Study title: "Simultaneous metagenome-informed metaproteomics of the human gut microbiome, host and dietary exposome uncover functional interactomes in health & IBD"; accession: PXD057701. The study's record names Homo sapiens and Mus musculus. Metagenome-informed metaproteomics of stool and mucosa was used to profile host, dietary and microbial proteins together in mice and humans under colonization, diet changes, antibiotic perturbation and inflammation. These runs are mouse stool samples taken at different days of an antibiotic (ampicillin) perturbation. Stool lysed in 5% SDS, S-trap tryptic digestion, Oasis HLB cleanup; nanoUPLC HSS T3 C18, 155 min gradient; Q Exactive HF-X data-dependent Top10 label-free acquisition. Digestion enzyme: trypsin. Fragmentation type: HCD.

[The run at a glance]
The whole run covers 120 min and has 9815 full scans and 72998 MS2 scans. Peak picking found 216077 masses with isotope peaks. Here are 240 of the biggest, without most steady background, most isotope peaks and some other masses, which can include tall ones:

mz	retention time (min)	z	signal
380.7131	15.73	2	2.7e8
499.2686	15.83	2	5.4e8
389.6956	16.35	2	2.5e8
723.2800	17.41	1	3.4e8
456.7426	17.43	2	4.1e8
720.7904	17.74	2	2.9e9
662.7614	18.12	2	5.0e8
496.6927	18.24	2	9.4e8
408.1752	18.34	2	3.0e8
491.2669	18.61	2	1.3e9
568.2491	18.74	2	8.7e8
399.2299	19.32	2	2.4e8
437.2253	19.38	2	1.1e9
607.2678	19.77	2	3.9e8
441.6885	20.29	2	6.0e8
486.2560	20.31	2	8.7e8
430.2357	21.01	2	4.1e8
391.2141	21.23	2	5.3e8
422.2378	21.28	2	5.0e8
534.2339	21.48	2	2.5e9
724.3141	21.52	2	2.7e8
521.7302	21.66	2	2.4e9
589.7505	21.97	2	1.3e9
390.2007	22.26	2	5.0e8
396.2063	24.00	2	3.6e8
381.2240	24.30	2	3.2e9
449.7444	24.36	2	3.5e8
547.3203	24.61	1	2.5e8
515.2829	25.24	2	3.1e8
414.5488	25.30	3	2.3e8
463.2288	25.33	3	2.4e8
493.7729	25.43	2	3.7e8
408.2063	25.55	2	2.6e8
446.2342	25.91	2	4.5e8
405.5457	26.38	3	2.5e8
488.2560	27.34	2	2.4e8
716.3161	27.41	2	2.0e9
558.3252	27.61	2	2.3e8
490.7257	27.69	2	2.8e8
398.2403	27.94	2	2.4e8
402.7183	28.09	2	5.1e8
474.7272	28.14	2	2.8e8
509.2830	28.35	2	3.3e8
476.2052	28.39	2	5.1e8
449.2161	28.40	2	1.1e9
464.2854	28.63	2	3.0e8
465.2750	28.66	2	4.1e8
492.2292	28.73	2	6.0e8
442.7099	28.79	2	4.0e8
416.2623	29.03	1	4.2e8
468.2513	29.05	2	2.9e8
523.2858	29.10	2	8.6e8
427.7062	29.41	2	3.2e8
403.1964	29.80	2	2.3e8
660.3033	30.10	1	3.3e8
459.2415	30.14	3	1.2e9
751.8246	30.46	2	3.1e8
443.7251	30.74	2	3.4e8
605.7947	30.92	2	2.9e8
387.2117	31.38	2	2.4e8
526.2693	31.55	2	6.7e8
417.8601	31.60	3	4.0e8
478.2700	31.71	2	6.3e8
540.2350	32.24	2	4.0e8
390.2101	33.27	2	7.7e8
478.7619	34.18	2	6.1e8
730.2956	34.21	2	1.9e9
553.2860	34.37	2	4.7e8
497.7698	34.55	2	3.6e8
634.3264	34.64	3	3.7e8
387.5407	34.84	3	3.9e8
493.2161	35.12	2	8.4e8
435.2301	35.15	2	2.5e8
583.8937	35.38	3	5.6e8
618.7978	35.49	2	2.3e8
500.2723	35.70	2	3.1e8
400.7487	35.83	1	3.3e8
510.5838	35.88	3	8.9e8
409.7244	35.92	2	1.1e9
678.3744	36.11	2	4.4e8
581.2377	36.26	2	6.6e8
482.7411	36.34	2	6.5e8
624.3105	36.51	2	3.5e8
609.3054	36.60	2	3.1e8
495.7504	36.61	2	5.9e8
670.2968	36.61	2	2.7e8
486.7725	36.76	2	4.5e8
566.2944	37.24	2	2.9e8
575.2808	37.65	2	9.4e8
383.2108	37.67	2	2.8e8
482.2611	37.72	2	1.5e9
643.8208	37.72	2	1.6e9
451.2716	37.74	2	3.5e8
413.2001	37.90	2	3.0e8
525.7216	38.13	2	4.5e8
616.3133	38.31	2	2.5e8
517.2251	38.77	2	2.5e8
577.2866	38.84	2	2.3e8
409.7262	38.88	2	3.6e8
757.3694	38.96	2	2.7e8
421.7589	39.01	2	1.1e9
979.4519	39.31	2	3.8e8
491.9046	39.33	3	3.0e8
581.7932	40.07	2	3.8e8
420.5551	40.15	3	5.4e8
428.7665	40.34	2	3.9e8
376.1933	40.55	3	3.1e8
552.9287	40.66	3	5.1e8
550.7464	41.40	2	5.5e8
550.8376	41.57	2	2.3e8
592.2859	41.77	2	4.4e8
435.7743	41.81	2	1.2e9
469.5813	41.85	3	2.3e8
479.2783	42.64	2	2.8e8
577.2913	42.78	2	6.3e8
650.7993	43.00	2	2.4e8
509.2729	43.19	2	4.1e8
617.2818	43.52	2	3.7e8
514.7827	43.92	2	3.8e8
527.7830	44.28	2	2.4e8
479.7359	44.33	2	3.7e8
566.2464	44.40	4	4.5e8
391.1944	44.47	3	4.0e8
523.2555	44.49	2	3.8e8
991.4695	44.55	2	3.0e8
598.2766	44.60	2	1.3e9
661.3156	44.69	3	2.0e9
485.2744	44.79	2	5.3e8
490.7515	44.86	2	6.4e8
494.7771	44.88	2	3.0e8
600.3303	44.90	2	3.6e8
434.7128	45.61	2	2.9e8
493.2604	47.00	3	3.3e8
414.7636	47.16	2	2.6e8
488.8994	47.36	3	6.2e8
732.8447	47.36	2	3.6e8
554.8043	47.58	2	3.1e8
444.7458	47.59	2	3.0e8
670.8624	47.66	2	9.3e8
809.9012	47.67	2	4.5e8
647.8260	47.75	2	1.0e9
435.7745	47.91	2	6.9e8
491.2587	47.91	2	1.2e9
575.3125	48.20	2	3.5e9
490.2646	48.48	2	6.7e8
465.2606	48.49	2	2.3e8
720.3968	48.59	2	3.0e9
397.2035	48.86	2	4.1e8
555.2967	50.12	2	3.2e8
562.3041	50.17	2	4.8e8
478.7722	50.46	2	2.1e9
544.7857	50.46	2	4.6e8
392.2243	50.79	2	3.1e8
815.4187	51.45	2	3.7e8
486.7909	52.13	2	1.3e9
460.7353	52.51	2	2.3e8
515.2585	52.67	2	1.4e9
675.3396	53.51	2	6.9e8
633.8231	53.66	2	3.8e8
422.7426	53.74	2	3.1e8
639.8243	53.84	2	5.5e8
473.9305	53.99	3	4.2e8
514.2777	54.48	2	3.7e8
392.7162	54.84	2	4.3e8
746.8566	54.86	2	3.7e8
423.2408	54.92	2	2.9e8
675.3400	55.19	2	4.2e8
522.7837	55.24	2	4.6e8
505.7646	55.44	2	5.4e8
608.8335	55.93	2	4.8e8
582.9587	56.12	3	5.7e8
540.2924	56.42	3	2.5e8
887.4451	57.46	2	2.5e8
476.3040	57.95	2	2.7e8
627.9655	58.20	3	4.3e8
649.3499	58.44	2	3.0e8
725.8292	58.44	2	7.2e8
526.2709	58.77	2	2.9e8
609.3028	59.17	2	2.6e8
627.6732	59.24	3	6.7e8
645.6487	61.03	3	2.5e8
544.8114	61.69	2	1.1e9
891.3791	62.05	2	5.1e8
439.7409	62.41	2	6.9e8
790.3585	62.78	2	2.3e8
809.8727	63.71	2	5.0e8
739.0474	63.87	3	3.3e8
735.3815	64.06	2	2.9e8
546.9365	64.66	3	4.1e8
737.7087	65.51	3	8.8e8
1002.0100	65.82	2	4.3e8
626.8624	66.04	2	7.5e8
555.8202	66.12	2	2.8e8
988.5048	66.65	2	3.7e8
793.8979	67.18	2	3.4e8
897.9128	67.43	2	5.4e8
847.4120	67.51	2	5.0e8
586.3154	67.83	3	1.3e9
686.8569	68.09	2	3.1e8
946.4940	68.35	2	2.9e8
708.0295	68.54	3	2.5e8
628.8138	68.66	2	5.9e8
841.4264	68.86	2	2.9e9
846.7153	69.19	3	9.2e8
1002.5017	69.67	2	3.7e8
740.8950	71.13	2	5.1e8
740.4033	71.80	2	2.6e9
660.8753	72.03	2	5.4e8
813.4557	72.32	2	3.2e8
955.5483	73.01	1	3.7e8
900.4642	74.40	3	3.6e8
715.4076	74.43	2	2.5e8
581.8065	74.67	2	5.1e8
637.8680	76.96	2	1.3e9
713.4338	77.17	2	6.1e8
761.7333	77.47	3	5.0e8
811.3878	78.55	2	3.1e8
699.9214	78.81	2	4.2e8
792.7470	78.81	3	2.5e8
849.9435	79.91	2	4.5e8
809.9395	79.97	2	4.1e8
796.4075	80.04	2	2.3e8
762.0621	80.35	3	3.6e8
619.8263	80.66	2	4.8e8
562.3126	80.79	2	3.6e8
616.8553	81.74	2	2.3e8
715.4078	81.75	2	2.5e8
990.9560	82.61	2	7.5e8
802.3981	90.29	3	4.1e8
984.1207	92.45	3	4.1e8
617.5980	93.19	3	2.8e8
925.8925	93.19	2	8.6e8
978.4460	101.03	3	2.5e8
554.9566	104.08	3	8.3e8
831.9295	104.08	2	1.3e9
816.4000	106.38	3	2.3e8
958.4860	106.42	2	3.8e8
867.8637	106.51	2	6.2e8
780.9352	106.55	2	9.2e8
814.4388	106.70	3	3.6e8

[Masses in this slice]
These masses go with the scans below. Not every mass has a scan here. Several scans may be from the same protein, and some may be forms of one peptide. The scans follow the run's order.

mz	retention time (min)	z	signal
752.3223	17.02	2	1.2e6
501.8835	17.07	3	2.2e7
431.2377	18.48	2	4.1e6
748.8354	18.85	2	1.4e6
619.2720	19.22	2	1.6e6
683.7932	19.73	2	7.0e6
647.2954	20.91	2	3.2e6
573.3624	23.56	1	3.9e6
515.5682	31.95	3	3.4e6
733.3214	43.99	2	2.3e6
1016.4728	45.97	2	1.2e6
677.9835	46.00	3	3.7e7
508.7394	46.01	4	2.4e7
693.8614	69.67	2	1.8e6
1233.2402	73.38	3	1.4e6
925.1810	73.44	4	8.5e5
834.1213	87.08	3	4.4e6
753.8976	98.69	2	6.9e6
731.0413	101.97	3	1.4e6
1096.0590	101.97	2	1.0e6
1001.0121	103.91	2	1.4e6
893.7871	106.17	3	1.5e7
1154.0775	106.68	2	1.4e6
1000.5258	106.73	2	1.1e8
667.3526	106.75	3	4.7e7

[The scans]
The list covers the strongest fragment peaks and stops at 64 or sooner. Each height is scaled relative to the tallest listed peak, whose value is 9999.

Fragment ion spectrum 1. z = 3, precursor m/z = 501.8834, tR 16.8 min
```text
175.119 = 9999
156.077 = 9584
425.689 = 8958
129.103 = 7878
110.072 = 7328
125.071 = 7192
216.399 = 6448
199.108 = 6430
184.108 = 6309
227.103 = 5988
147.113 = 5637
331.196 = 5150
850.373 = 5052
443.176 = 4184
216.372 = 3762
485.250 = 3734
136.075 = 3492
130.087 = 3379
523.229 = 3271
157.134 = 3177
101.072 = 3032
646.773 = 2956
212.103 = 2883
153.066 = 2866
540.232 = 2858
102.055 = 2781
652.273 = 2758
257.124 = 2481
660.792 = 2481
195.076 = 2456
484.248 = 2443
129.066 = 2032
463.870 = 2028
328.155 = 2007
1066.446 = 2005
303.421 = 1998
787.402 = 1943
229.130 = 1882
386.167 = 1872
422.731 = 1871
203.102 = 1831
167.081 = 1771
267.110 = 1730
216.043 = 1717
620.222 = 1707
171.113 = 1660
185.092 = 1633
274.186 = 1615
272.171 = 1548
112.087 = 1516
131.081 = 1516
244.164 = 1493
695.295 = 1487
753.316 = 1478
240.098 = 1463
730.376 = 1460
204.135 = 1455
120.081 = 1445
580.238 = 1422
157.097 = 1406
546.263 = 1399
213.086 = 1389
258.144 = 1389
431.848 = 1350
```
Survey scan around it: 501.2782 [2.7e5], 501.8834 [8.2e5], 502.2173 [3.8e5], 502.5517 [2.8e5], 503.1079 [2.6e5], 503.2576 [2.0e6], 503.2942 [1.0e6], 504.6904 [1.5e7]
Best hit: NPPETDPTEHTEH
Confidence: high
Protein: Carboxylesterase 1C (Ces1c, P23953, Mus musculus)
Fragment assignments:
102.06	immonium E
110.07	immonium H
156.08	y1
184.11	a2
195.08	b2-NH3
212.10	b2
267.11	y2-H2O
386.17	y3
425.69	y7++
443.18	PETD internal
463.87	y12+++
523.23	y4
540.23	PPETD internal
646.77	y11++
652.27	y5
695.30	y12++
753.32	y6
850.37	y7
1066.45	y9

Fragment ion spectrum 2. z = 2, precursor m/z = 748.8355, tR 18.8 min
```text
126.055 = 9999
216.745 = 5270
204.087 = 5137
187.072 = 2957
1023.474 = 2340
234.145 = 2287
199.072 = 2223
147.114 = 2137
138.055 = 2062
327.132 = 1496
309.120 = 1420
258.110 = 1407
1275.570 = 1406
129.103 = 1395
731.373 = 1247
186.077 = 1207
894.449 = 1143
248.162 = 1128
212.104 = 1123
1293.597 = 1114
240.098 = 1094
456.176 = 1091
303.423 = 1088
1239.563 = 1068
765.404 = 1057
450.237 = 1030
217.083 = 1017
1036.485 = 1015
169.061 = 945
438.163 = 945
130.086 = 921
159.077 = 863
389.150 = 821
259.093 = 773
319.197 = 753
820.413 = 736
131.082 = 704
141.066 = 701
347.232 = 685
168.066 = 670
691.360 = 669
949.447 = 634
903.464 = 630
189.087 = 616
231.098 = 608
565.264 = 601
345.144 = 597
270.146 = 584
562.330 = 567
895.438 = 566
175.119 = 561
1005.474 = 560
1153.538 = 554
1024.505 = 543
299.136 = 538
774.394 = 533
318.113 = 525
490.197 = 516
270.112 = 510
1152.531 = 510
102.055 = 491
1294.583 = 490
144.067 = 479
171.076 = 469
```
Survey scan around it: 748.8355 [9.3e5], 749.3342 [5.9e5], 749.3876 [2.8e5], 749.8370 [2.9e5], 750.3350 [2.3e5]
Best hit: EGASEEETN[+203.0794]LSK
Confidence: medium
Competing matches: EGASEEET[+203.0794]NLSK [very low]
Protein: Carboxylesterase 1C (Ces1c, P23953, Mus musculus)
Fragment assignments under the best match:
102.06	a1
129.10	y1-H2O
130.09	y1-NH3
147.11	y1
159.08	a2
169.06	b2-H2O
187.07	b2
234.15	y2
240.10	b3-H2O
258.11	b3
327.13	b4-H2O
345.14	b4
347.23	y3
456.18	b5-H2O
765.40	y5
894.45	y6
1005.47	y7-H2O
1023.47	y7
1152.53	y8
1153.54	y8 isotope
1239.56	y9

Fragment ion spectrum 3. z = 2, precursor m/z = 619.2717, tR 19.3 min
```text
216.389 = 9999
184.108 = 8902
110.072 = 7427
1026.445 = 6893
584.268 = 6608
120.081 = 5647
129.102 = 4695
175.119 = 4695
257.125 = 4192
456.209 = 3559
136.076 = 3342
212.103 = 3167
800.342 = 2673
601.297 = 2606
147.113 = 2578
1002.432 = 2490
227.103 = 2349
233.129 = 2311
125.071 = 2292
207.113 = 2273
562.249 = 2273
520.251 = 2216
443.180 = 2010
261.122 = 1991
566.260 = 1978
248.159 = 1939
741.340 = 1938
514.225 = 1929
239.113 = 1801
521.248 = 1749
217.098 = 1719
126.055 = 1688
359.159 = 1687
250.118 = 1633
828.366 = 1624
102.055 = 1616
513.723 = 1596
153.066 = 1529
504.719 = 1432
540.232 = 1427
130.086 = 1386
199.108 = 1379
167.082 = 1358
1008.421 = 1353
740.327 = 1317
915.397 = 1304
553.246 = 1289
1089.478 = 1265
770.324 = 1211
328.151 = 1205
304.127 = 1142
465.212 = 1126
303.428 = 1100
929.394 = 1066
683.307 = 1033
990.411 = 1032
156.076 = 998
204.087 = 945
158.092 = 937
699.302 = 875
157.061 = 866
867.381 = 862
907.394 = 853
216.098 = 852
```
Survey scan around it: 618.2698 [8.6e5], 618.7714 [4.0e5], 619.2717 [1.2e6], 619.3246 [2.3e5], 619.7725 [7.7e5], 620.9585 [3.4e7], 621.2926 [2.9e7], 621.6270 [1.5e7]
Against scan 1, this peptide measures about 266.10 Da lighter. Shared peaks include that scan's b2. Shifted by that mass, divided by the ion's charge: scan 1's y4 to 257.13 (y2 here), y7 to 584.27 (y5 here), y9 to 800.34 (y7 here), y11++ to 513.72 (y9++ here), y12++ to 562.25 (y10++ here).
Best hit: NPPETDPTEHT
Confidence: high
Protein: Carboxylesterase 1C (Ces1c, P23953, Mus musculus)
Fragment assignments:
102.06	y1-H2O
110.07	immonium H
184.11	a2
212.10	b2
239.11	y2-H2O
257.13	y2
328.15	PET internal
443.18	PETD internal
465.21	PTEH internal
504.72	y9-H2O++
513.72	y9++
514.23	y9++ isotope
540.23	PPETD internal
553.25	y10-H2O++
562.25	y10++
566.26	y5-H2O
584.27	y5
699.30	y6
800.34	y7
929.39	y8
1008.42	y9-H2O
1026.45	y9

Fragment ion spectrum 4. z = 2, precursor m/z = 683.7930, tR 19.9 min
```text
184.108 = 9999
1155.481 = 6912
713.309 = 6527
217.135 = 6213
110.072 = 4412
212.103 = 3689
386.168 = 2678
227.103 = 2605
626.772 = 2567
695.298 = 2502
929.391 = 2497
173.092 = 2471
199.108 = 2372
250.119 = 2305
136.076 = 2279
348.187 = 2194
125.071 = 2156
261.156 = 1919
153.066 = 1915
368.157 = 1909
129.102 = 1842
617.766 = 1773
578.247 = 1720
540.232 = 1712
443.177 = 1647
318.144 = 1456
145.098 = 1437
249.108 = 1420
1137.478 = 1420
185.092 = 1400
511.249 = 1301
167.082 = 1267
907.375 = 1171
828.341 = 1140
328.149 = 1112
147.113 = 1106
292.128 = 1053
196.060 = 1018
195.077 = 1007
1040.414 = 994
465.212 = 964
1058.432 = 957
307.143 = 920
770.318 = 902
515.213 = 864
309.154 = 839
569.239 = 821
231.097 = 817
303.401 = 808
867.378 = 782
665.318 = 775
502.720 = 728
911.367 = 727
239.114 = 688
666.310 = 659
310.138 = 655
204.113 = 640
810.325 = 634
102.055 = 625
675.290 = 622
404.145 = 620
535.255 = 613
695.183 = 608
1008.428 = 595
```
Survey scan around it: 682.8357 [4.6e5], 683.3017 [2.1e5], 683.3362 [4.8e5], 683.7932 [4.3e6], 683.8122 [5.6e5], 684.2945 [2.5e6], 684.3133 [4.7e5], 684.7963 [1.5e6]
Compared with scan 3, the neutral mass is about 129.04 Da heavier. Recurring here: that scan's b2. Moved by the same mass: scan 3's y2 to 386.17 (y3 here), y5 to 713.31 (y6 here), y6 to 828.34 (y7 here), y7 to 929.39 (y8 here), y8 to 1058.43 (y9 here).
Best hit: NPPETDPTEHTE
Confidence: high
Protein: Carboxylesterase 1C (Ces1c, P23953, Mus musculus)
Fragment assignments:
102.06	immonium E
110.07	immonium H
184.11	a2
195.08	b2-NH3
199.11	PT internal
212.10	b2
227.10	PE internal
231.10	y2-H2O
239.11	HT internal
249.11	y2
292.13	b3-NH3
309.15	b3
310.14	PET-H2O internal
328.15	PET internal
368.16	y3-H2O
386.17	y3
443.18	PETD internal
465.21	PTEH internal
515.21	y4
540.23	PPETD internal
569.24	y10-H2O++
578.25	y10++
617.77	y11-H2O++
626.77	y11++
695.30	y6-H2O
713.31	y6
810.33	y7-H2O
828.34	y7
911.37	y8-H2O
929.39	y8
1040.41	y9-H2O
1058.43	y9
1137.48	y10-H2O
1155.48	y10

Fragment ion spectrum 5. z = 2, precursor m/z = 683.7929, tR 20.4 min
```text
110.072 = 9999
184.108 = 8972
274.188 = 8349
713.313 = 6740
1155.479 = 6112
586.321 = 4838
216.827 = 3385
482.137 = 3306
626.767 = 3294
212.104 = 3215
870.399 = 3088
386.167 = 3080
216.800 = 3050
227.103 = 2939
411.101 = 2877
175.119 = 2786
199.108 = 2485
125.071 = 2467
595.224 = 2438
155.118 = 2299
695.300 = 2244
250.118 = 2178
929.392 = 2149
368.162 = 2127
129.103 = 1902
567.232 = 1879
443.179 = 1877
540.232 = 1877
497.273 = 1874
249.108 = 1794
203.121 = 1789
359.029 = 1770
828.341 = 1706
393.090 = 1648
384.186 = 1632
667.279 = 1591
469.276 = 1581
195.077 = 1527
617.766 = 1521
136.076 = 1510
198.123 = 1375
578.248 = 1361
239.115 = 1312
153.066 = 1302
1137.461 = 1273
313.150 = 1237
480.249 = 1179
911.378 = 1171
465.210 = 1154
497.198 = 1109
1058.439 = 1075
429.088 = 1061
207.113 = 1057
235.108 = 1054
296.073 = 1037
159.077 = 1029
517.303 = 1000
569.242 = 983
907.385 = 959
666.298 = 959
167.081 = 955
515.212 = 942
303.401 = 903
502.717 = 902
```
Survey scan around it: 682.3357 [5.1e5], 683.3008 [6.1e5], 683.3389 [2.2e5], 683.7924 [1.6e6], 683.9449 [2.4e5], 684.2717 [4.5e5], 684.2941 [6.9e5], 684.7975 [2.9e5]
The same precursor as scan 4. The peaks in common include that scan's y4, y6, y7, y8, y9, y10, y10++ and y11++.
Best hit: NPPETDPTEHTE
Confidence: high
Protein: Carboxylesterase 1C (Ces1c, P23953, Mus musculus)
Fragment assignments:
110.07	immonium H
184.11	a2
195.08	b2-NH3
199.11	PT internal
212.10	b2
227.10	PE internal
239.12	HT internal
249.11	y2
368.16	y3-H2O
386.17	y3
443.18	PETD internal
465.21	PTEH internal
497.20	y4-H2O
515.21	y4
540.23	PPETD internal
569.24	y10-H2O++
578.25	y10++
617.77	y11-H2O++
626.77	y11++
695.30	y6-H2O
713.31	y6
828.34	y7
911.38	y8-H2O
929.39	y8
1058.44	y9
1137.46	y10-H2O
1155.48	y10

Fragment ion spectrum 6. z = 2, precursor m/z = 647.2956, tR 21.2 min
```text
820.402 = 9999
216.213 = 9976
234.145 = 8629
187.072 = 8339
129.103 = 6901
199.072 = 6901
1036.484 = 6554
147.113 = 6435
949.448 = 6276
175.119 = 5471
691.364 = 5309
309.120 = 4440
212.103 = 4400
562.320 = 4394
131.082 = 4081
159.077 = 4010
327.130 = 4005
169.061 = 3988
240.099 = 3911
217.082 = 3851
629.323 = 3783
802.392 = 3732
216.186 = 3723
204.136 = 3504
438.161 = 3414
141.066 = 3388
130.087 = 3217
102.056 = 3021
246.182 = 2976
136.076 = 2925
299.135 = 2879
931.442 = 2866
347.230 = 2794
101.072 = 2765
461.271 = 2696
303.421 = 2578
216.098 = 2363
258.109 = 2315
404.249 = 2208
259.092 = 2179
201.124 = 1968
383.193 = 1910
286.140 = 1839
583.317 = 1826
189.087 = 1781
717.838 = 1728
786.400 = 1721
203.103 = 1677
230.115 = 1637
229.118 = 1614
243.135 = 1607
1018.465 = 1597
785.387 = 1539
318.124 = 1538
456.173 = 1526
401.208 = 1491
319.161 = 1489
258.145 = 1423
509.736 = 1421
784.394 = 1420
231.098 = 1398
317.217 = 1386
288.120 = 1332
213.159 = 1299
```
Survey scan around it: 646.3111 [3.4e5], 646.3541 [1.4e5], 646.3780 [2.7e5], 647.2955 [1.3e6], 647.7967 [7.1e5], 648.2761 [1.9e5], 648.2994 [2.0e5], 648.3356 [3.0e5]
Best hit: EGASEEETNLSK
Confidence: high
Protein: Carboxylesterase 1C (Ces1c, P23953, Mus musculus)
Fragment assignments:
102.06	a1
129.10	y1-H2O
130.09	y1-NH3
147.11	y1
159.08	a2
169.06	b2-H2O
187.07	b2
189.09	SE-CO internal
199.07	SE-H2O internal
201.12	LS internal
203.10	ET-CO internal
216.10	TN internal
217.08	SE internal
230.12	a3
231.10	ET internal
234.15	y2
240.10	b3-H2O
258.11	b3
259.09	EE internal
288.12	ASE internal
327.13	b4-H2O
347.23	y3
456.17	b5-H2O
461.27	y4
509.74	y9-H2O++
562.32	y5
691.36	y6
802.39	y7-H2O
820.40	y7
931.44	y8-H2O
949.45	y8
1018.47	y9-H2O
1036.48	y9

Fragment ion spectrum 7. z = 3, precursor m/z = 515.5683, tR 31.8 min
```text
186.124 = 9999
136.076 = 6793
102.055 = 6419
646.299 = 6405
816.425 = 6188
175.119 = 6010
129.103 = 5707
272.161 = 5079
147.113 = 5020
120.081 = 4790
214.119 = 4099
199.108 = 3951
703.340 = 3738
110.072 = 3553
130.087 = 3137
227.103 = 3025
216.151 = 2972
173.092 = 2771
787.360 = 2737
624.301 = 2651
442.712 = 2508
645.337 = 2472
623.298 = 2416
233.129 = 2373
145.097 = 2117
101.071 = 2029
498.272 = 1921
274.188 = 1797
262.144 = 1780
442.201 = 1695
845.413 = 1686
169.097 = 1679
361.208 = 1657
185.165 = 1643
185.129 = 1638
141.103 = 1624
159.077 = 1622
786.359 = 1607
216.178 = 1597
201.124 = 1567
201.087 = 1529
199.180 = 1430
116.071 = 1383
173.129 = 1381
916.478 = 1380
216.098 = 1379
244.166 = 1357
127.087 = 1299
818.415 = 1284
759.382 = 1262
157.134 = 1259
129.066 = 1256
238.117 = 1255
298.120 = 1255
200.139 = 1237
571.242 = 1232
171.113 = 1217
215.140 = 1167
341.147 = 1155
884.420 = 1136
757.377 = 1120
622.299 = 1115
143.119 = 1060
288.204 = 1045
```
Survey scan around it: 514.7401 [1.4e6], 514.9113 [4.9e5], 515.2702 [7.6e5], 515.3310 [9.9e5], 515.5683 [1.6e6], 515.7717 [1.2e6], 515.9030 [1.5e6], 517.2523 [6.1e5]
Best hit: PENTEEAEFHVDK
Confidence: high
Protein: Alpha-1-antitrypsin 1-2 (Serpina1b, P22599, Mus musculus)
Fragment assignments:
102.06	immonium E
110.07	immonium H
120.08	immonium F
129.10	y1-H2O
130.09	y1-NH3
147.11	y1
199.11	a2
227.10	b2
262.14	y2
341.15	b3
361.21	y3
442.20	b4
498.27	y4
571.24	b5
645.34	y5
845.41	y7

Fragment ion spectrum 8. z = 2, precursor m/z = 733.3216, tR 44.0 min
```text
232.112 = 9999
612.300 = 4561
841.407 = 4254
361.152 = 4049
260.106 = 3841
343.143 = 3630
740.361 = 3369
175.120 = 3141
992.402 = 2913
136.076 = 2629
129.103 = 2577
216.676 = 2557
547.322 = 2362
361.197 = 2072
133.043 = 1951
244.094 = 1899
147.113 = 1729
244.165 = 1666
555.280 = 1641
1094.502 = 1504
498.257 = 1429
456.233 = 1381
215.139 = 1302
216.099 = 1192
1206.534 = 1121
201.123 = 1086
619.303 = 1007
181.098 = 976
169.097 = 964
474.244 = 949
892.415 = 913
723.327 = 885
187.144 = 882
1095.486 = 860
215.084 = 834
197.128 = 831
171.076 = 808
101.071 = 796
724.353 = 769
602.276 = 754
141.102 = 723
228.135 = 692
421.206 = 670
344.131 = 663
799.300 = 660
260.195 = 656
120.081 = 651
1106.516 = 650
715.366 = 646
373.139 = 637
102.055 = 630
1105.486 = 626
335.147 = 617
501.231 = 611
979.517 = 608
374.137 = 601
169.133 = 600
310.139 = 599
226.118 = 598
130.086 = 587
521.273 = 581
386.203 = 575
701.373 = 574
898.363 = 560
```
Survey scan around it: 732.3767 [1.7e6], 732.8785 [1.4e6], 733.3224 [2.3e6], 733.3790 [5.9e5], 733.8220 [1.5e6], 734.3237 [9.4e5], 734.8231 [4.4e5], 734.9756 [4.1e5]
Best hit: C[+57.0215]VTLC[+47.9847]TQGGHWR
Confidence: fairly high
Protein: Bone marrow proteoglycan (Prg2, Q61878, Mus musculus)
Fragment assignments:
101.07	immonium Q
133.04	a1
175.12	y1
187.14	TL-CO internal
197.13	TL-H2O internal
201.12	VT internal
215.14	TL internal
232.11	a2
260.11	b2
343.14	b3-H2O
361.15	b3
361.20	y2
421.21	y7++
456.23	b4-H2O
474.24	b4
498.26	y3
555.28	y4
612.30	y5
723.33	y6-NH3
740.36	y6
841.41	y7
992.40	y8
1105.49	y9
1206.53	y10

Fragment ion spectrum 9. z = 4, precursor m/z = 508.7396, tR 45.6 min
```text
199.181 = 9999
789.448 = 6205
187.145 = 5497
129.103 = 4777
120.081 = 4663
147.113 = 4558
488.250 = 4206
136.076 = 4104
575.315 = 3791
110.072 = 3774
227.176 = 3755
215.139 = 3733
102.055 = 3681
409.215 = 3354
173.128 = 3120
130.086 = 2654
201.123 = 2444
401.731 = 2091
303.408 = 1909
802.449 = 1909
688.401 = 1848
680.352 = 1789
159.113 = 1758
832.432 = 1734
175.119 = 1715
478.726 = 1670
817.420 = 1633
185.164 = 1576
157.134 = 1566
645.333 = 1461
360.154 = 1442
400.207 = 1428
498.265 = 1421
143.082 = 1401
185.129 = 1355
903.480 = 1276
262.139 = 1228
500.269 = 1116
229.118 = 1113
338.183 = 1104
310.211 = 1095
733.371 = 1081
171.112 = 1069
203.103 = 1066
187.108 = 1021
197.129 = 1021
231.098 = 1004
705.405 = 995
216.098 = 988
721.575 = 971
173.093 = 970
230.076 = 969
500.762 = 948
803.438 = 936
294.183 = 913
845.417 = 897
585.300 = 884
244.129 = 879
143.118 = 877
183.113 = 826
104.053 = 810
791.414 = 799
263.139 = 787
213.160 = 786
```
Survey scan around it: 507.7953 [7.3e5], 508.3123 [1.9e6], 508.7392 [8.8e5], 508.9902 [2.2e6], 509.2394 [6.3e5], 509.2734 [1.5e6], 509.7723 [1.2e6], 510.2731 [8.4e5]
Against scan 7, the neutral mass is about 487.25 Da heavier. Recurring here: that scan's y1, y2, y4, y5 and y7.
Best hit: KPFDPENTEEAEFHVDK
Confidence: fairly high
Protein: Alpha-1-antitrypsin 1-2 (Serpina1b, P22599, Mus musculus)
Fragment assignments:
102.06	immonium E
110.07	immonium H
120.08	immonium F
129.10	y1-H2O
130.09	y1-NH3
147.11	y1
244.13	y2-H2O
262.14	y2
360.15	PFD internal
478.73	y8-H2O++
488.25	b4
498.27	y4
585.30	b5
645.33	y5
845.42	y7

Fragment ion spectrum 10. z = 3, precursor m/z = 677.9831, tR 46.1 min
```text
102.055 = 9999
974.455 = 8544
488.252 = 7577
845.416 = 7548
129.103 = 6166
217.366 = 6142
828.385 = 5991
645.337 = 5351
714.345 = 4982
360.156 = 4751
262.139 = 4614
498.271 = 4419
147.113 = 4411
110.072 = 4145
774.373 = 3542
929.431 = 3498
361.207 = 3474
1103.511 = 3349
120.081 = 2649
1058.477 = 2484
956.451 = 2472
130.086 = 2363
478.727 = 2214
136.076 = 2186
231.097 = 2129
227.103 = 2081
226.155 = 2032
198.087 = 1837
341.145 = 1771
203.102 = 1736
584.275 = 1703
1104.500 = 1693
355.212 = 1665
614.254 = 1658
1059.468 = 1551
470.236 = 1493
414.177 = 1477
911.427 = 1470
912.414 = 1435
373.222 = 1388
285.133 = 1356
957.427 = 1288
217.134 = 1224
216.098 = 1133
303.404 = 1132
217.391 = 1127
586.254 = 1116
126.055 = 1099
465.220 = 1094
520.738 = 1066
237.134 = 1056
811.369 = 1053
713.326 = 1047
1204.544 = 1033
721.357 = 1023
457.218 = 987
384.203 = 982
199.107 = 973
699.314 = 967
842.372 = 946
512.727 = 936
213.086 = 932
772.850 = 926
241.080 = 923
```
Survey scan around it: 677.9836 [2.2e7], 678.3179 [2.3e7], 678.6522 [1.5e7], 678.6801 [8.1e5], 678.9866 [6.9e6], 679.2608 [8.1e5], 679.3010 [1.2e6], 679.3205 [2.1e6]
The same neutral mass as scan 9, at another charge and at about the same time. The peaks in common include scan 9's b4, y1, y2, y4, y5 and y7.
Best hit: KPFDPENTEEAEFHVDK
Confidence: high
Protein: Alpha-1-antitrypsin 1-2 (Serpina1b, P22599, Mus musculus)
Fragment assignments:
102.06	immonium E
110.07	immonium H
120.08	immonium F
129.10	y1-H2O
130.09	y1-NH3
147.11	y1
198.09	NT-H2O internal
199.11	PE-CO internal
203.10	TE-CO internal
213.09	DP internal
216.10	NT internal
226.16	b2
227.10	PE internal
231.10	TE internal
237.13	HV internal
262.14	y2
285.13	FH internal
341.15	PEN internal
355.21	b3-H2O
360.16	PFD internal
361.21	y3
373.22	b3
384.20	FHV internal
414.18	EFH internal
465.22	b8++
470.24	b4-H2O
478.73	y8-H2O++
488.25	b4
498.27	y4
520.74	b9-H2O++
586.25	PFDPE internal
645.34	y5
714.35	b6
772.85	y13++
774.37	y6
811.37	b7-NH3
828.39	b7
845.42	y7
911.43	b8-H2O
912.41	b8-NH3
929.43	b8
956.45	y8-H2O
957.43	y8-NH3
974.46	y8
1058.48	b9
1103.51	y9
1204.54	y10

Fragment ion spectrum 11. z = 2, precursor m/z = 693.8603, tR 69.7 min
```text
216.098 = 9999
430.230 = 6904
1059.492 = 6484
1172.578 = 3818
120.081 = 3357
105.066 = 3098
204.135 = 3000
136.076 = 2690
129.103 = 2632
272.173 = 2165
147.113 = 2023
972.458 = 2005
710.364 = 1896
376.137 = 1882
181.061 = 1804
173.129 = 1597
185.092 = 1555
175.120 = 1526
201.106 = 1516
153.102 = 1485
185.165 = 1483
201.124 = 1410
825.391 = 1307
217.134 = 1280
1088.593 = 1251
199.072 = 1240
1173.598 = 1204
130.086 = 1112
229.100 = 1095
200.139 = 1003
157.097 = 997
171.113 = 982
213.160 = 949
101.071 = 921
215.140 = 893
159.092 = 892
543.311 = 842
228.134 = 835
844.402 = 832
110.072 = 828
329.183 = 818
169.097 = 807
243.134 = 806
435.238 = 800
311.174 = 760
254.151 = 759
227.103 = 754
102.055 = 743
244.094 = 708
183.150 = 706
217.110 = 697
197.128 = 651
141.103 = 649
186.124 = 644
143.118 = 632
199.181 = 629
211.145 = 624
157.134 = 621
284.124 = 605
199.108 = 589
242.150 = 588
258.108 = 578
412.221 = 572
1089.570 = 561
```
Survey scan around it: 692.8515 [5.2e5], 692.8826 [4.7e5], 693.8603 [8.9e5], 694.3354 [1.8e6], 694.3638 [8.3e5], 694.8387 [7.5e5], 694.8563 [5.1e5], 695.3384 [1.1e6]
Best hit: PMM[+15.9949]LQNLLPEGK
Confidence: high
Protein: Carboxylesterase 1C (Ces1c, P23953, Mus musculus)
Fragment assignments:
101.07	immonium Q
102.06	immonium E
129.10	y1-H2O
130.09	y1-NH3
147.11	y1
186.12	y2-H2O
201.11	a2
204.14	y2
229.10	b2
376.14	b3
412.22	y4-H2O
430.23	y4
543.31	y5
844.40	b7

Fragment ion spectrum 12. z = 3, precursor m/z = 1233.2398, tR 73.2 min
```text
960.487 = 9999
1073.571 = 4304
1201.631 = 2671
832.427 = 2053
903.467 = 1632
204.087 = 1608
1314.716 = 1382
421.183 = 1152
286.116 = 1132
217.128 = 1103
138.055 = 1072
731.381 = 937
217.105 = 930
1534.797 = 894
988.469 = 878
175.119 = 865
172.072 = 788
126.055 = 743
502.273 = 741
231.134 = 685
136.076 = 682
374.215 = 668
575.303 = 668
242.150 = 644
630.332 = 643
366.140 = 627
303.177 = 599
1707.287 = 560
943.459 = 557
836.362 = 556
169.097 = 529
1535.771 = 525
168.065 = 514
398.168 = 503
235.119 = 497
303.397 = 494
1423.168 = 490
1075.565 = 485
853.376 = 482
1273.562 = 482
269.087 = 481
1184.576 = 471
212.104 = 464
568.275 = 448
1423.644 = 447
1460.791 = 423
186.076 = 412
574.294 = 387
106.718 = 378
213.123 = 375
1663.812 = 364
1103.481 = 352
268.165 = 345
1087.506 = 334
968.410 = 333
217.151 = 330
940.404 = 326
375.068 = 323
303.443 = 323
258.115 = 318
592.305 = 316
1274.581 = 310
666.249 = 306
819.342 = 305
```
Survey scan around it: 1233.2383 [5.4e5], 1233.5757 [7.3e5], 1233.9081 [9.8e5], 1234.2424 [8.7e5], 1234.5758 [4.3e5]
Best hit: NGNPNGEGLPHWPEYDEQEGYLQIGATTQQAQR
Confidence: high
Protein: Carboxylesterase 1C (Ces1c, P23953, Mus musculus)
Fragment assignments:
136.08	immonium Y
172.07	b2
175.12	y1
212.10	NP internal
235.12	PH internal
242.15	LQ internal
268.17	GLP internal
269.09	b3-NH3
286.12	b3
303.18	y2
366.14	b4-NH3
374.22	y3
398.17	PNGE internal
502.27	y4
568.28	PNGEGL internal
630.33	y5
666.25	b7-NH3
731.38	y6
832.43	y7
836.36	b9-NH3
853.38	b9
903.47	y8
943.46	y9-NH3
960.49	y9
1073.57	y10
1201.63	y11
1273.56	b12
1314.72	y12
1423.17	y24++
1534.80	y14

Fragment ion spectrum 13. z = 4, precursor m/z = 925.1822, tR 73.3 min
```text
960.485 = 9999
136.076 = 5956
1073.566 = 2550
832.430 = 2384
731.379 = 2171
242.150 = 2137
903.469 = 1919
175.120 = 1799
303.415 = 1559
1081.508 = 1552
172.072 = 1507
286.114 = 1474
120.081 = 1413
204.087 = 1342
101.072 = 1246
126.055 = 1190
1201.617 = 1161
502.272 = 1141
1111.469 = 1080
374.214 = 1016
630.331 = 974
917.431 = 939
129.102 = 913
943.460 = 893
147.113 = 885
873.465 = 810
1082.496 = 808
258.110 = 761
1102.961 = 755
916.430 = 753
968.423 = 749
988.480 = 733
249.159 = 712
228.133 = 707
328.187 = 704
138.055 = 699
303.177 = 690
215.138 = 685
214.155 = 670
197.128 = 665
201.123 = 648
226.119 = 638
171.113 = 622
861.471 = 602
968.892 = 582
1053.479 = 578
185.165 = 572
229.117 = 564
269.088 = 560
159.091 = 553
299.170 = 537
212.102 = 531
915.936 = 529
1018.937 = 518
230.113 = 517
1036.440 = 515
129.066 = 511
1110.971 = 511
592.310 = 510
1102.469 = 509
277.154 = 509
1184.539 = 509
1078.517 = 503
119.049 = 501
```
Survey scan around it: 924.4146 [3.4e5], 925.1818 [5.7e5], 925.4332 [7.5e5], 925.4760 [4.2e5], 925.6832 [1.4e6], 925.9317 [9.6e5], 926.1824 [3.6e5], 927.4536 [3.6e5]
Same neutral mass as scan 12, in a different charge state and at about the same time. The peaks in common include scan 12's y4, y5, y6, y7, y8, y9, y10 and y11.
Best hit: NGNPNGEGLPHWPEYDEQEGYLQIGATTQQAQR
Confidence: fairly high
Protein: Carboxylesterase 1C (Ces1c, P23953, Mus musculus)
Fragment assignments:
101.07	immonium Q
129.07	GA internal
136.08	immonium Y
159.09	immonium W
171.11	GL internal
172.07	b2
175.12	y1
212.10	NP internal
214.16	LQ-CO internal
230.11	TQ internal
242.15	LQ internal
249.16	YL-CO internal
258.11	EQ internal
269.09	b3-NH3
277.15	YL internal
286.11	b3
299.17	QIG internal
303.18	y2
374.21	y3
502.27	y4
592.31	y11-H2O++
630.33	y5
731.38	y6
832.43	y7
903.47	y8
943.46	y9-NH3
960.49	y9
1073.57	y10
1102.47	b20-NH3++
1102.96	b20-NH3++ isotope
1110.97	b20++
1111.47	b20++ isotope
1201.62	y11

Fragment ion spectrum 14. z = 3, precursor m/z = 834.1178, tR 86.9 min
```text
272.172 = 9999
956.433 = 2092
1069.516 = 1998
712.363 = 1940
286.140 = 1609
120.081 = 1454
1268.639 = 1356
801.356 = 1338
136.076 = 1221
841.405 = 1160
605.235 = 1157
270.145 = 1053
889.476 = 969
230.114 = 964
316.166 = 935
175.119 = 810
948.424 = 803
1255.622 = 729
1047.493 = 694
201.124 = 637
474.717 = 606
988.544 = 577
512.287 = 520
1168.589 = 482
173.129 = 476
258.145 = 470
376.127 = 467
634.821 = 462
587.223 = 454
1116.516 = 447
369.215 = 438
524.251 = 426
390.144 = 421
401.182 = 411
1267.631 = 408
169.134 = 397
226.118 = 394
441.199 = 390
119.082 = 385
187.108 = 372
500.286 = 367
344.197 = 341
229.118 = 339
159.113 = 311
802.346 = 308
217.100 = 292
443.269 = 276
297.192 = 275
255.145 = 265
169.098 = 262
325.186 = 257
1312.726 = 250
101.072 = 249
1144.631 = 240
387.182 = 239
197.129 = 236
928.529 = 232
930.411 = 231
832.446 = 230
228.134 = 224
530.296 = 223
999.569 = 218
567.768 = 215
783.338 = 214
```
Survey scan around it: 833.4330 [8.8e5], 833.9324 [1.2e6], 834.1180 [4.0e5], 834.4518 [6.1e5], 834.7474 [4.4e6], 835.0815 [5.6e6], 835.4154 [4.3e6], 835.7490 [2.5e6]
Best hit: ELDQDTVFALANYILFKGKWK picked at isotope +1
Confidence: very low
Protein: Alpha-1-antitrypsin 1-2 (Serpina1b, P22599, Mus musculus), if the peptide is right
Fragment assignments:
101.07	immonium Q
120.08	immonium F
136.08	immonium Y
316.17	y2-NH3
783.34	b7-H2O
801.36	b7
930.41	b8-H2O
948.42	b8
1168.59	b20-NH3++

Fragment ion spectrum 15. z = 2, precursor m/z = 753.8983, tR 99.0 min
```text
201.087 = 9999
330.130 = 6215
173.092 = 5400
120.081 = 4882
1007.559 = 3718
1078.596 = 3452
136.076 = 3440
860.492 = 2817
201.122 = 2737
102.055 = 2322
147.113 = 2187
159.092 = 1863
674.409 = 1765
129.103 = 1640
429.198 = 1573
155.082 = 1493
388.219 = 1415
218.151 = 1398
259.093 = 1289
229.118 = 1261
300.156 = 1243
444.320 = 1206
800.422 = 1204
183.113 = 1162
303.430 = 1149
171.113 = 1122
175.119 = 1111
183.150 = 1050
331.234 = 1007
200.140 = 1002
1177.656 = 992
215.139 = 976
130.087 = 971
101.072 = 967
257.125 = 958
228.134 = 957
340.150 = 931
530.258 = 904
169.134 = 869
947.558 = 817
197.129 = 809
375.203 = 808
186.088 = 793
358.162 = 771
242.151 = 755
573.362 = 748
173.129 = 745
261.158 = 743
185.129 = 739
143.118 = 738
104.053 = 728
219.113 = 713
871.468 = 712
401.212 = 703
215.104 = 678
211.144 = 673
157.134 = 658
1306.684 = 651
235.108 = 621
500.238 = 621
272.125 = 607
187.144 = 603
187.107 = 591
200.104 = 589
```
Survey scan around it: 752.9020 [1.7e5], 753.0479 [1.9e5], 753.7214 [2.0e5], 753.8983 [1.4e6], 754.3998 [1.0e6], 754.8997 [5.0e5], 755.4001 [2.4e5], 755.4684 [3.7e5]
Best hit: AEEVAFWTELLAK
Confidence: high
Protein: Carboxylesterase 1C (Ces1c, P23953, Mus musculus)
Fragment assignments:
102.06	immonium E
120.08	immonium F
129.10	y1-H2O
130.09	y1-NH3
143.12	VA-CO internal
147.11	y1
157.13	LA-CO internal
159.09	immonium W
171.11	VA internal
173.09	a2
185.13	LA internal
200.14	y2-H2O
201.09	b2
201.12	y2-NH3
218.15	y2
219.11	AF internal
229.12	EV internal
259.09	EE internal
300.16	EVA internal
330.13	b3
331.23	y3
340.15	EEV-H2O internal
358.16	EEV internal
429.20	b4
444.32	y4
500.24	b5
530.26	WTEL internal
573.36	y5
674.41	y6
860.49	y7
1007.56	y8
1078.60	y9
1177.66	y10

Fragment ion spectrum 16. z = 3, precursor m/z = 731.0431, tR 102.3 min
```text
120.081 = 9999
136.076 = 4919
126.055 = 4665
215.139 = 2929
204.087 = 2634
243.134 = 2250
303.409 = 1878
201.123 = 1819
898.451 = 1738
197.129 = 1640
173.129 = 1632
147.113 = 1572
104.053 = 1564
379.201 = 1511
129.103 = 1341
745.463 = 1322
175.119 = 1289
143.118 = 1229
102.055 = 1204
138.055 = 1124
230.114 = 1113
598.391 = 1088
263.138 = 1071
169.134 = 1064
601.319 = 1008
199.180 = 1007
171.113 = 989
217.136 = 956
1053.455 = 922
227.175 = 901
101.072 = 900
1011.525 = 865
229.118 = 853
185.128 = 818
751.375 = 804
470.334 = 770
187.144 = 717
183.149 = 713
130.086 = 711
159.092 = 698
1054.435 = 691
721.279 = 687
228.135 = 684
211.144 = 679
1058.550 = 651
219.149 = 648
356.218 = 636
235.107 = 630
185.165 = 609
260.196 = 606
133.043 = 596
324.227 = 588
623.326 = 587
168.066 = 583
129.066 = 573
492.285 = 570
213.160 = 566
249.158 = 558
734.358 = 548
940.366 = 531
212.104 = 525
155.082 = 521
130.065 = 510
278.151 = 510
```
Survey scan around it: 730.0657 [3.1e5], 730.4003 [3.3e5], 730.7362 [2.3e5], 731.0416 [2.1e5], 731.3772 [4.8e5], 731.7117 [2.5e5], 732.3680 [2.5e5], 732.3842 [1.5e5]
Best hit: TVEGDHGDEIFFVFGAPLLK
Confidence: fairly high
Protein: Carboxylesterase 1C (Ces1c, P23953, Mus musculus)
Fragment assignments:
102.06	immonium E
120.08	immonium F
129.10	y1-H2O
130.09	y1-NH3
147.11	y1
173.13	a2
187.14	y3++
201.12	b2
260.20	y2
324.23	PLL internal
470.33	y4
598.39	y6
745.46	y7
940.37	b9
1053.46	b10

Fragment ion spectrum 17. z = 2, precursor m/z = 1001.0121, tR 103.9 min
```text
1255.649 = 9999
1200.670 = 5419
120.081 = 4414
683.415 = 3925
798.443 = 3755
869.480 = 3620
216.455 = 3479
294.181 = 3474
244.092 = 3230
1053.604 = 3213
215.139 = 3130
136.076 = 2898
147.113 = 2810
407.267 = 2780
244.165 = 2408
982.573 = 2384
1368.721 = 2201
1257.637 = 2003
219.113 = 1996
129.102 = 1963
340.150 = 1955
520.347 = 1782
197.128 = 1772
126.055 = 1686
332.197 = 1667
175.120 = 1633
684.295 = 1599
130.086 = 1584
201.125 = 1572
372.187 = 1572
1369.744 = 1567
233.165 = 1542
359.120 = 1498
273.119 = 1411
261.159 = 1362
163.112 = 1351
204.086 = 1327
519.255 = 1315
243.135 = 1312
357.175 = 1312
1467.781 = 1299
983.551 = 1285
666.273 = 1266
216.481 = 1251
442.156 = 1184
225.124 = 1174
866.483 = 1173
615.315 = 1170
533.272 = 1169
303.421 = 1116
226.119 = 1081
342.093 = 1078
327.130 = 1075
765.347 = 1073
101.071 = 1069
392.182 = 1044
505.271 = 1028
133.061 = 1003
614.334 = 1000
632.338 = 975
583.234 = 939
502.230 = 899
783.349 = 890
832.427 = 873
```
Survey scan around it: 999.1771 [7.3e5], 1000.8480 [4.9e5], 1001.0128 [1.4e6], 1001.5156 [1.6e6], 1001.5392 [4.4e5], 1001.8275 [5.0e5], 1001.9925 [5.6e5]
Best hit: ELDQDTVFALAN[+0.9840]YILFK
Confidence: high
Protein: Alpha-1-antitrypsin 1-2 (Serpina1b, P22599, Mus musculus)
Fragment assignments:
101.07	immonium Q
120.08	immonium F
129.10	y1-H2O
130.09	y1-NH3
136.08	immonium Y
147.11	y1
201.13	TV internal
215.14	a2
219.11	FA internal
225.12	b2-H2O
233.17	LF-CO internal
243.14	b2
244.09	DQ internal
261.16	LF internal
294.18	y2
332.20	FAL internal
340.15	b3-H2O
357.18	LDQ internal
359.12	DQD internal
392.18	N[+0.9840]YI internal
407.27	y3
505.27	N[+0.9840]YIL internal
520.35	y4
583.23	b5-H2O
683.42	y5
783.35	b7-H2O
798.44	y6
869.48	y7
982.57	y8
1053.60	y9
1200.67	y10

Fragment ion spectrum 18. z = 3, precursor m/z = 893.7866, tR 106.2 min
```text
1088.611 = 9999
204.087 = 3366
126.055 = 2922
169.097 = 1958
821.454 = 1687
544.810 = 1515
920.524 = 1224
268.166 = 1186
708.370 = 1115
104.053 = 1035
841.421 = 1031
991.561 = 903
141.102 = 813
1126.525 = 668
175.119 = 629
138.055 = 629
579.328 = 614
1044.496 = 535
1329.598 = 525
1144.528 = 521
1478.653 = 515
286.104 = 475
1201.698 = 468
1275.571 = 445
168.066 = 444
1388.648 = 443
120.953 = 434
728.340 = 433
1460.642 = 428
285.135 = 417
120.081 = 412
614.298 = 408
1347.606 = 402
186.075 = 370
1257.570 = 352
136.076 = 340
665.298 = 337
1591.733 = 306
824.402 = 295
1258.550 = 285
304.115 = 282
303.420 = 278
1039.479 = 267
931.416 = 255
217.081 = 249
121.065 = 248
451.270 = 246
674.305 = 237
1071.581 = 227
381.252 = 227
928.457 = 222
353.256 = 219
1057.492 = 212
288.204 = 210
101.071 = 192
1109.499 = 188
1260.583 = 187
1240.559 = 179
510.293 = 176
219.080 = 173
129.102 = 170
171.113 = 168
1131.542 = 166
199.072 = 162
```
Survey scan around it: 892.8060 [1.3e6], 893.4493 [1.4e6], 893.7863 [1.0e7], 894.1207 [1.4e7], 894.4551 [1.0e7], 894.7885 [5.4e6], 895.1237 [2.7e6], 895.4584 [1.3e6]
Best hit: FHSELNISES[+203.0794]MIPAVIEQYLR
Confidence: medium
Competing matches: FHSELNIS[+203.0794]ESMIPAVIEQYLR [very low]
Protein: Carboxylesterase 1C (Ces1c, P23953, Mus musculus)
Fragment assignments under the best match:
101.07	immonium Q
104.05	immonium M
120.08	immonium F
136.08	immonium Y
141.10	PA-CO internal
169.10	PA internal
171.11	AV internal
175.12	y1
199.07	SE-H2O internal
217.08	SE internal
268.17	PAV internal
285.14	b2
288.20	y2
381.25	IPAV internal
451.27	y3
510.29	PAVIE internal
544.81	y9++
579.33	y4
614.30	b5
665.30	b10-H2O++
674.31	b10++
708.37	y5
728.34	b6
821.45	y6
824.40	b7-NH3
841.42	b7
920.52	y7
928.46	b8
991.56	y8
1039.48	b9-H2O
1057.49	b9
1071.58	y9-NH3
1088.61	y9
1201.70	y10
1329.60	b10-H2O
1347.61	b10
1460.64	b11-H2O
1478.65	b11
1591.73	b12

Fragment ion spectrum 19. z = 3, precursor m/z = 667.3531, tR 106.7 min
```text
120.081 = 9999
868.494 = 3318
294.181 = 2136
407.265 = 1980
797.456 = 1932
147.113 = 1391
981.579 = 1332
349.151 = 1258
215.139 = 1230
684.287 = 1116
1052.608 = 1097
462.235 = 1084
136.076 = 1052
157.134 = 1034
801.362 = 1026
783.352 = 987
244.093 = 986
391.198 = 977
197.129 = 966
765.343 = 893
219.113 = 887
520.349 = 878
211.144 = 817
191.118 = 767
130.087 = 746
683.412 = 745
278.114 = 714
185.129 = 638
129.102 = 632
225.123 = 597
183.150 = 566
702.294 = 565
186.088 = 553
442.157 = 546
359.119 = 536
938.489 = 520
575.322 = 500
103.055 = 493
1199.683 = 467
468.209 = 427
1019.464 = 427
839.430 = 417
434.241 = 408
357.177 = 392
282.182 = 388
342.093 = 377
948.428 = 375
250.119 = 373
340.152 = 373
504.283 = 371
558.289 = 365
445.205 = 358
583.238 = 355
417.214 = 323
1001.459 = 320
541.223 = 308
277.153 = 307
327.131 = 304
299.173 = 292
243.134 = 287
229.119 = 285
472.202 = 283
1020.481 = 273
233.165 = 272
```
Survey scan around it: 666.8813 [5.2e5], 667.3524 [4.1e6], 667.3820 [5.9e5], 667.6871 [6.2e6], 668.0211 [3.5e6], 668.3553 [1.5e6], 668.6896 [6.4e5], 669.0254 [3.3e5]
Relative to scan 17, the neutral mass is about 0.97 Da lighter. Recurring here: scan 17's b2, y1, y2, y3, y4 and y5. Shifted by that mass: that scan's y6 to 797.46, y7 to 868.49, y8 to 981.58, y9 to 1052.61, y10 to 1199.68.
Best hit: ELDQDTVFALANYILFK
Confidence: high
Protein: Alpha-1-antitrypsin 1-2 (Serpina1b, P22599, Mus musculus)
Fragment assignments:
120.08	immonium F
129.10	y1-H2O
130.09	y1-NH3
136.08	immonium Y
147.11	y1
157.13	AL-CO internal
185.13	AL internal
186.09	AN internal
191.12	FA-CO internal
215.14	a2
219.11	FA internal
225.12	b2-H2O
229.12	LD internal
243.13	b2
244.09	DQ internal
250.12	NY-CO internal
277.15	y2-NH3
278.11	NY internal
294.18	y2
299.17	LAN internal
340.15	b3-H2O
349.15	ANY internal
357.18	LDQ internal
359.12	DQD internal
391.20	NYI internal
407.27	y3
462.24	LANY internal
468.21	b4-H2O
472.20	LDQD internal
504.28	NYIL internal
520.35	y4
583.24	b5-H2O
683.41	y5
684.29	b6-H2O
702.29	b6
783.35	b7-H2O
797.46	y6
801.36	b7
868.49	y7
948.43	b8
981.58	y8
1001.46	b9-H2O
1019.46	b9
1052.61	y9
1199.68	y10

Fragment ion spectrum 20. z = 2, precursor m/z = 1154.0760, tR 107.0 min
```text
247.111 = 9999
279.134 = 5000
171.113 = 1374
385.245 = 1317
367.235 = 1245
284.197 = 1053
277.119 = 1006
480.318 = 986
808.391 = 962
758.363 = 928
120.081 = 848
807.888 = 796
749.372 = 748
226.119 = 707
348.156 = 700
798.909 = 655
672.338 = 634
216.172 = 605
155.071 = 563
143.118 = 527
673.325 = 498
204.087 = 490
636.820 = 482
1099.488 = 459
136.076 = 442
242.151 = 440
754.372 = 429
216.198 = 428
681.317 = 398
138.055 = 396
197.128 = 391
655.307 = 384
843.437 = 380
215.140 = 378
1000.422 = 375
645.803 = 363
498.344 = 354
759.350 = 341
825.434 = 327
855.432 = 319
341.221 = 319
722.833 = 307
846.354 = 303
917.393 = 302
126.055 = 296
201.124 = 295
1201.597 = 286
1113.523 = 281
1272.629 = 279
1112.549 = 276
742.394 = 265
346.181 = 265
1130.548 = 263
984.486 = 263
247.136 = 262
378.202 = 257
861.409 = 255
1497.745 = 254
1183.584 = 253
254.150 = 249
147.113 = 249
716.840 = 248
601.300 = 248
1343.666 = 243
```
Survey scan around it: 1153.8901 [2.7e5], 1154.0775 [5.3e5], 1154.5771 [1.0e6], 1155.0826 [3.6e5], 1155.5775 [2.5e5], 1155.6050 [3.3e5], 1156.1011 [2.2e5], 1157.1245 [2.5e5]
Best hit: AVLTIDETGTEAAAATVFEAVPM
Confidence: high
Protein: Alpha-1-antitrypsin 1-2 (Serpina1b, P22599, Mus musculus)
Fragment assignments:
120.08	immonium F
143.12	a2
171.11	b2
197.13	VP internal
201.12	TV internal
215.14	LT internal
247.11	y2
277.12	FE internal
284.20	b3
346.18	y3
348.16	FEA internal
367.24	b4-H2O
385.25	b4
480.32	b5-H2O
742.39	b7
825.43	b8-H2O
1112.55	b11-H2O
1130.55	b11
1183.58	b12-H2O
1201.60	b12
1272.63	b13
1343.67	b14
1497.75	b16-H2O

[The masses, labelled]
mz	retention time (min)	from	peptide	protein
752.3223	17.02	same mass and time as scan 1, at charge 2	NPPETDPTEHTEH	Ces1c
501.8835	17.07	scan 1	NPPETDPTEHTEH	Ces1c
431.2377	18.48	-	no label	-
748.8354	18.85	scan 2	EGASEEETN[+203.0794]LSK (site uncertain)	Ces1c
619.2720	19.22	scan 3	NPPETDPTEHT	Ces1c
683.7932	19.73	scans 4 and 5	NPPETDPTEHTE	Ces1c
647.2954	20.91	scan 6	EGASEEETNLSK	Ces1c
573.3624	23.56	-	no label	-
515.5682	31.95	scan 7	PENTEEAEFHVDK	Serpina1b
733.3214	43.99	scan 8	C[+57.0215]VTLC[+47.9847]TQGGHWR	Prg2
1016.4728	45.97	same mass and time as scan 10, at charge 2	KPFDPENTEEAEFHVDK	Serpina1b
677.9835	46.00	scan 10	KPFDPENTEEAEFHVDK	Serpina1b
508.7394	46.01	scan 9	KPFDPENTEEAEFHVDK	Serpina1b
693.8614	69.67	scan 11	PMM[+15.9949]LQNLLPEGK	Ces1c
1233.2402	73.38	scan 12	NGNPNGEGLPHWPEYDEQEGYLQIGATTQQAQR	Ces1c
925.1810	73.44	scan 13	NGNPNGEGLPHWPEYDEQEGYLQIGATTQQAQR	Ces1c
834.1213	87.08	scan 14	ELDQDTVFALANYILFKGKWK picked at isotope +1 (only a guess)	Serpina1b, if the peptide is right
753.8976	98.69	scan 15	AEEVAFWTELLAK	Ces1c
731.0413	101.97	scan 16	TVEGDHGDEIFFVFGAPLLK	Ces1c
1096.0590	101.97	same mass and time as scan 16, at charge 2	TVEGDHGDEIFFVFGAPLLK	Ces1c
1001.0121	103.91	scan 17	ELDQDTVFALAN[+0.9840]YILFK	Serpina1b
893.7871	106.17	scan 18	FHSELNISES[+203.0794]MIPAVIEQYLR (site uncertain)	Ces1c
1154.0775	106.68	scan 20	AVLTIDETGTEAAAATVFEAVPM	Serpina1b
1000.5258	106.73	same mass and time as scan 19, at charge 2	ELDQDTVFALANYILFK	Serpina1b
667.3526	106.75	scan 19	ELDQDTVFALANYILFK	Serpina1b

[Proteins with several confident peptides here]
- Scans 1, 2, 3, 4, 5, 6, 11, 12, 13, 15, 16 and 18: 9 peptides of Carboxylesterase 1C (Ces1c, P23953, Mus musculus). These scans cover residues 348-359, 372-392, 450-481, 493-525 and 528-553 of its 554 residues.
- Scans 7, 9, 10, 17, 19 and 20: 4 peptides of Alpha-1-antitrypsin 1-2 (Serpina1b, P22599, Mus musculus). These scans cover residues 193-209, 214-230 and 355-377 of its 413 residues. Scan 14 may belong here too.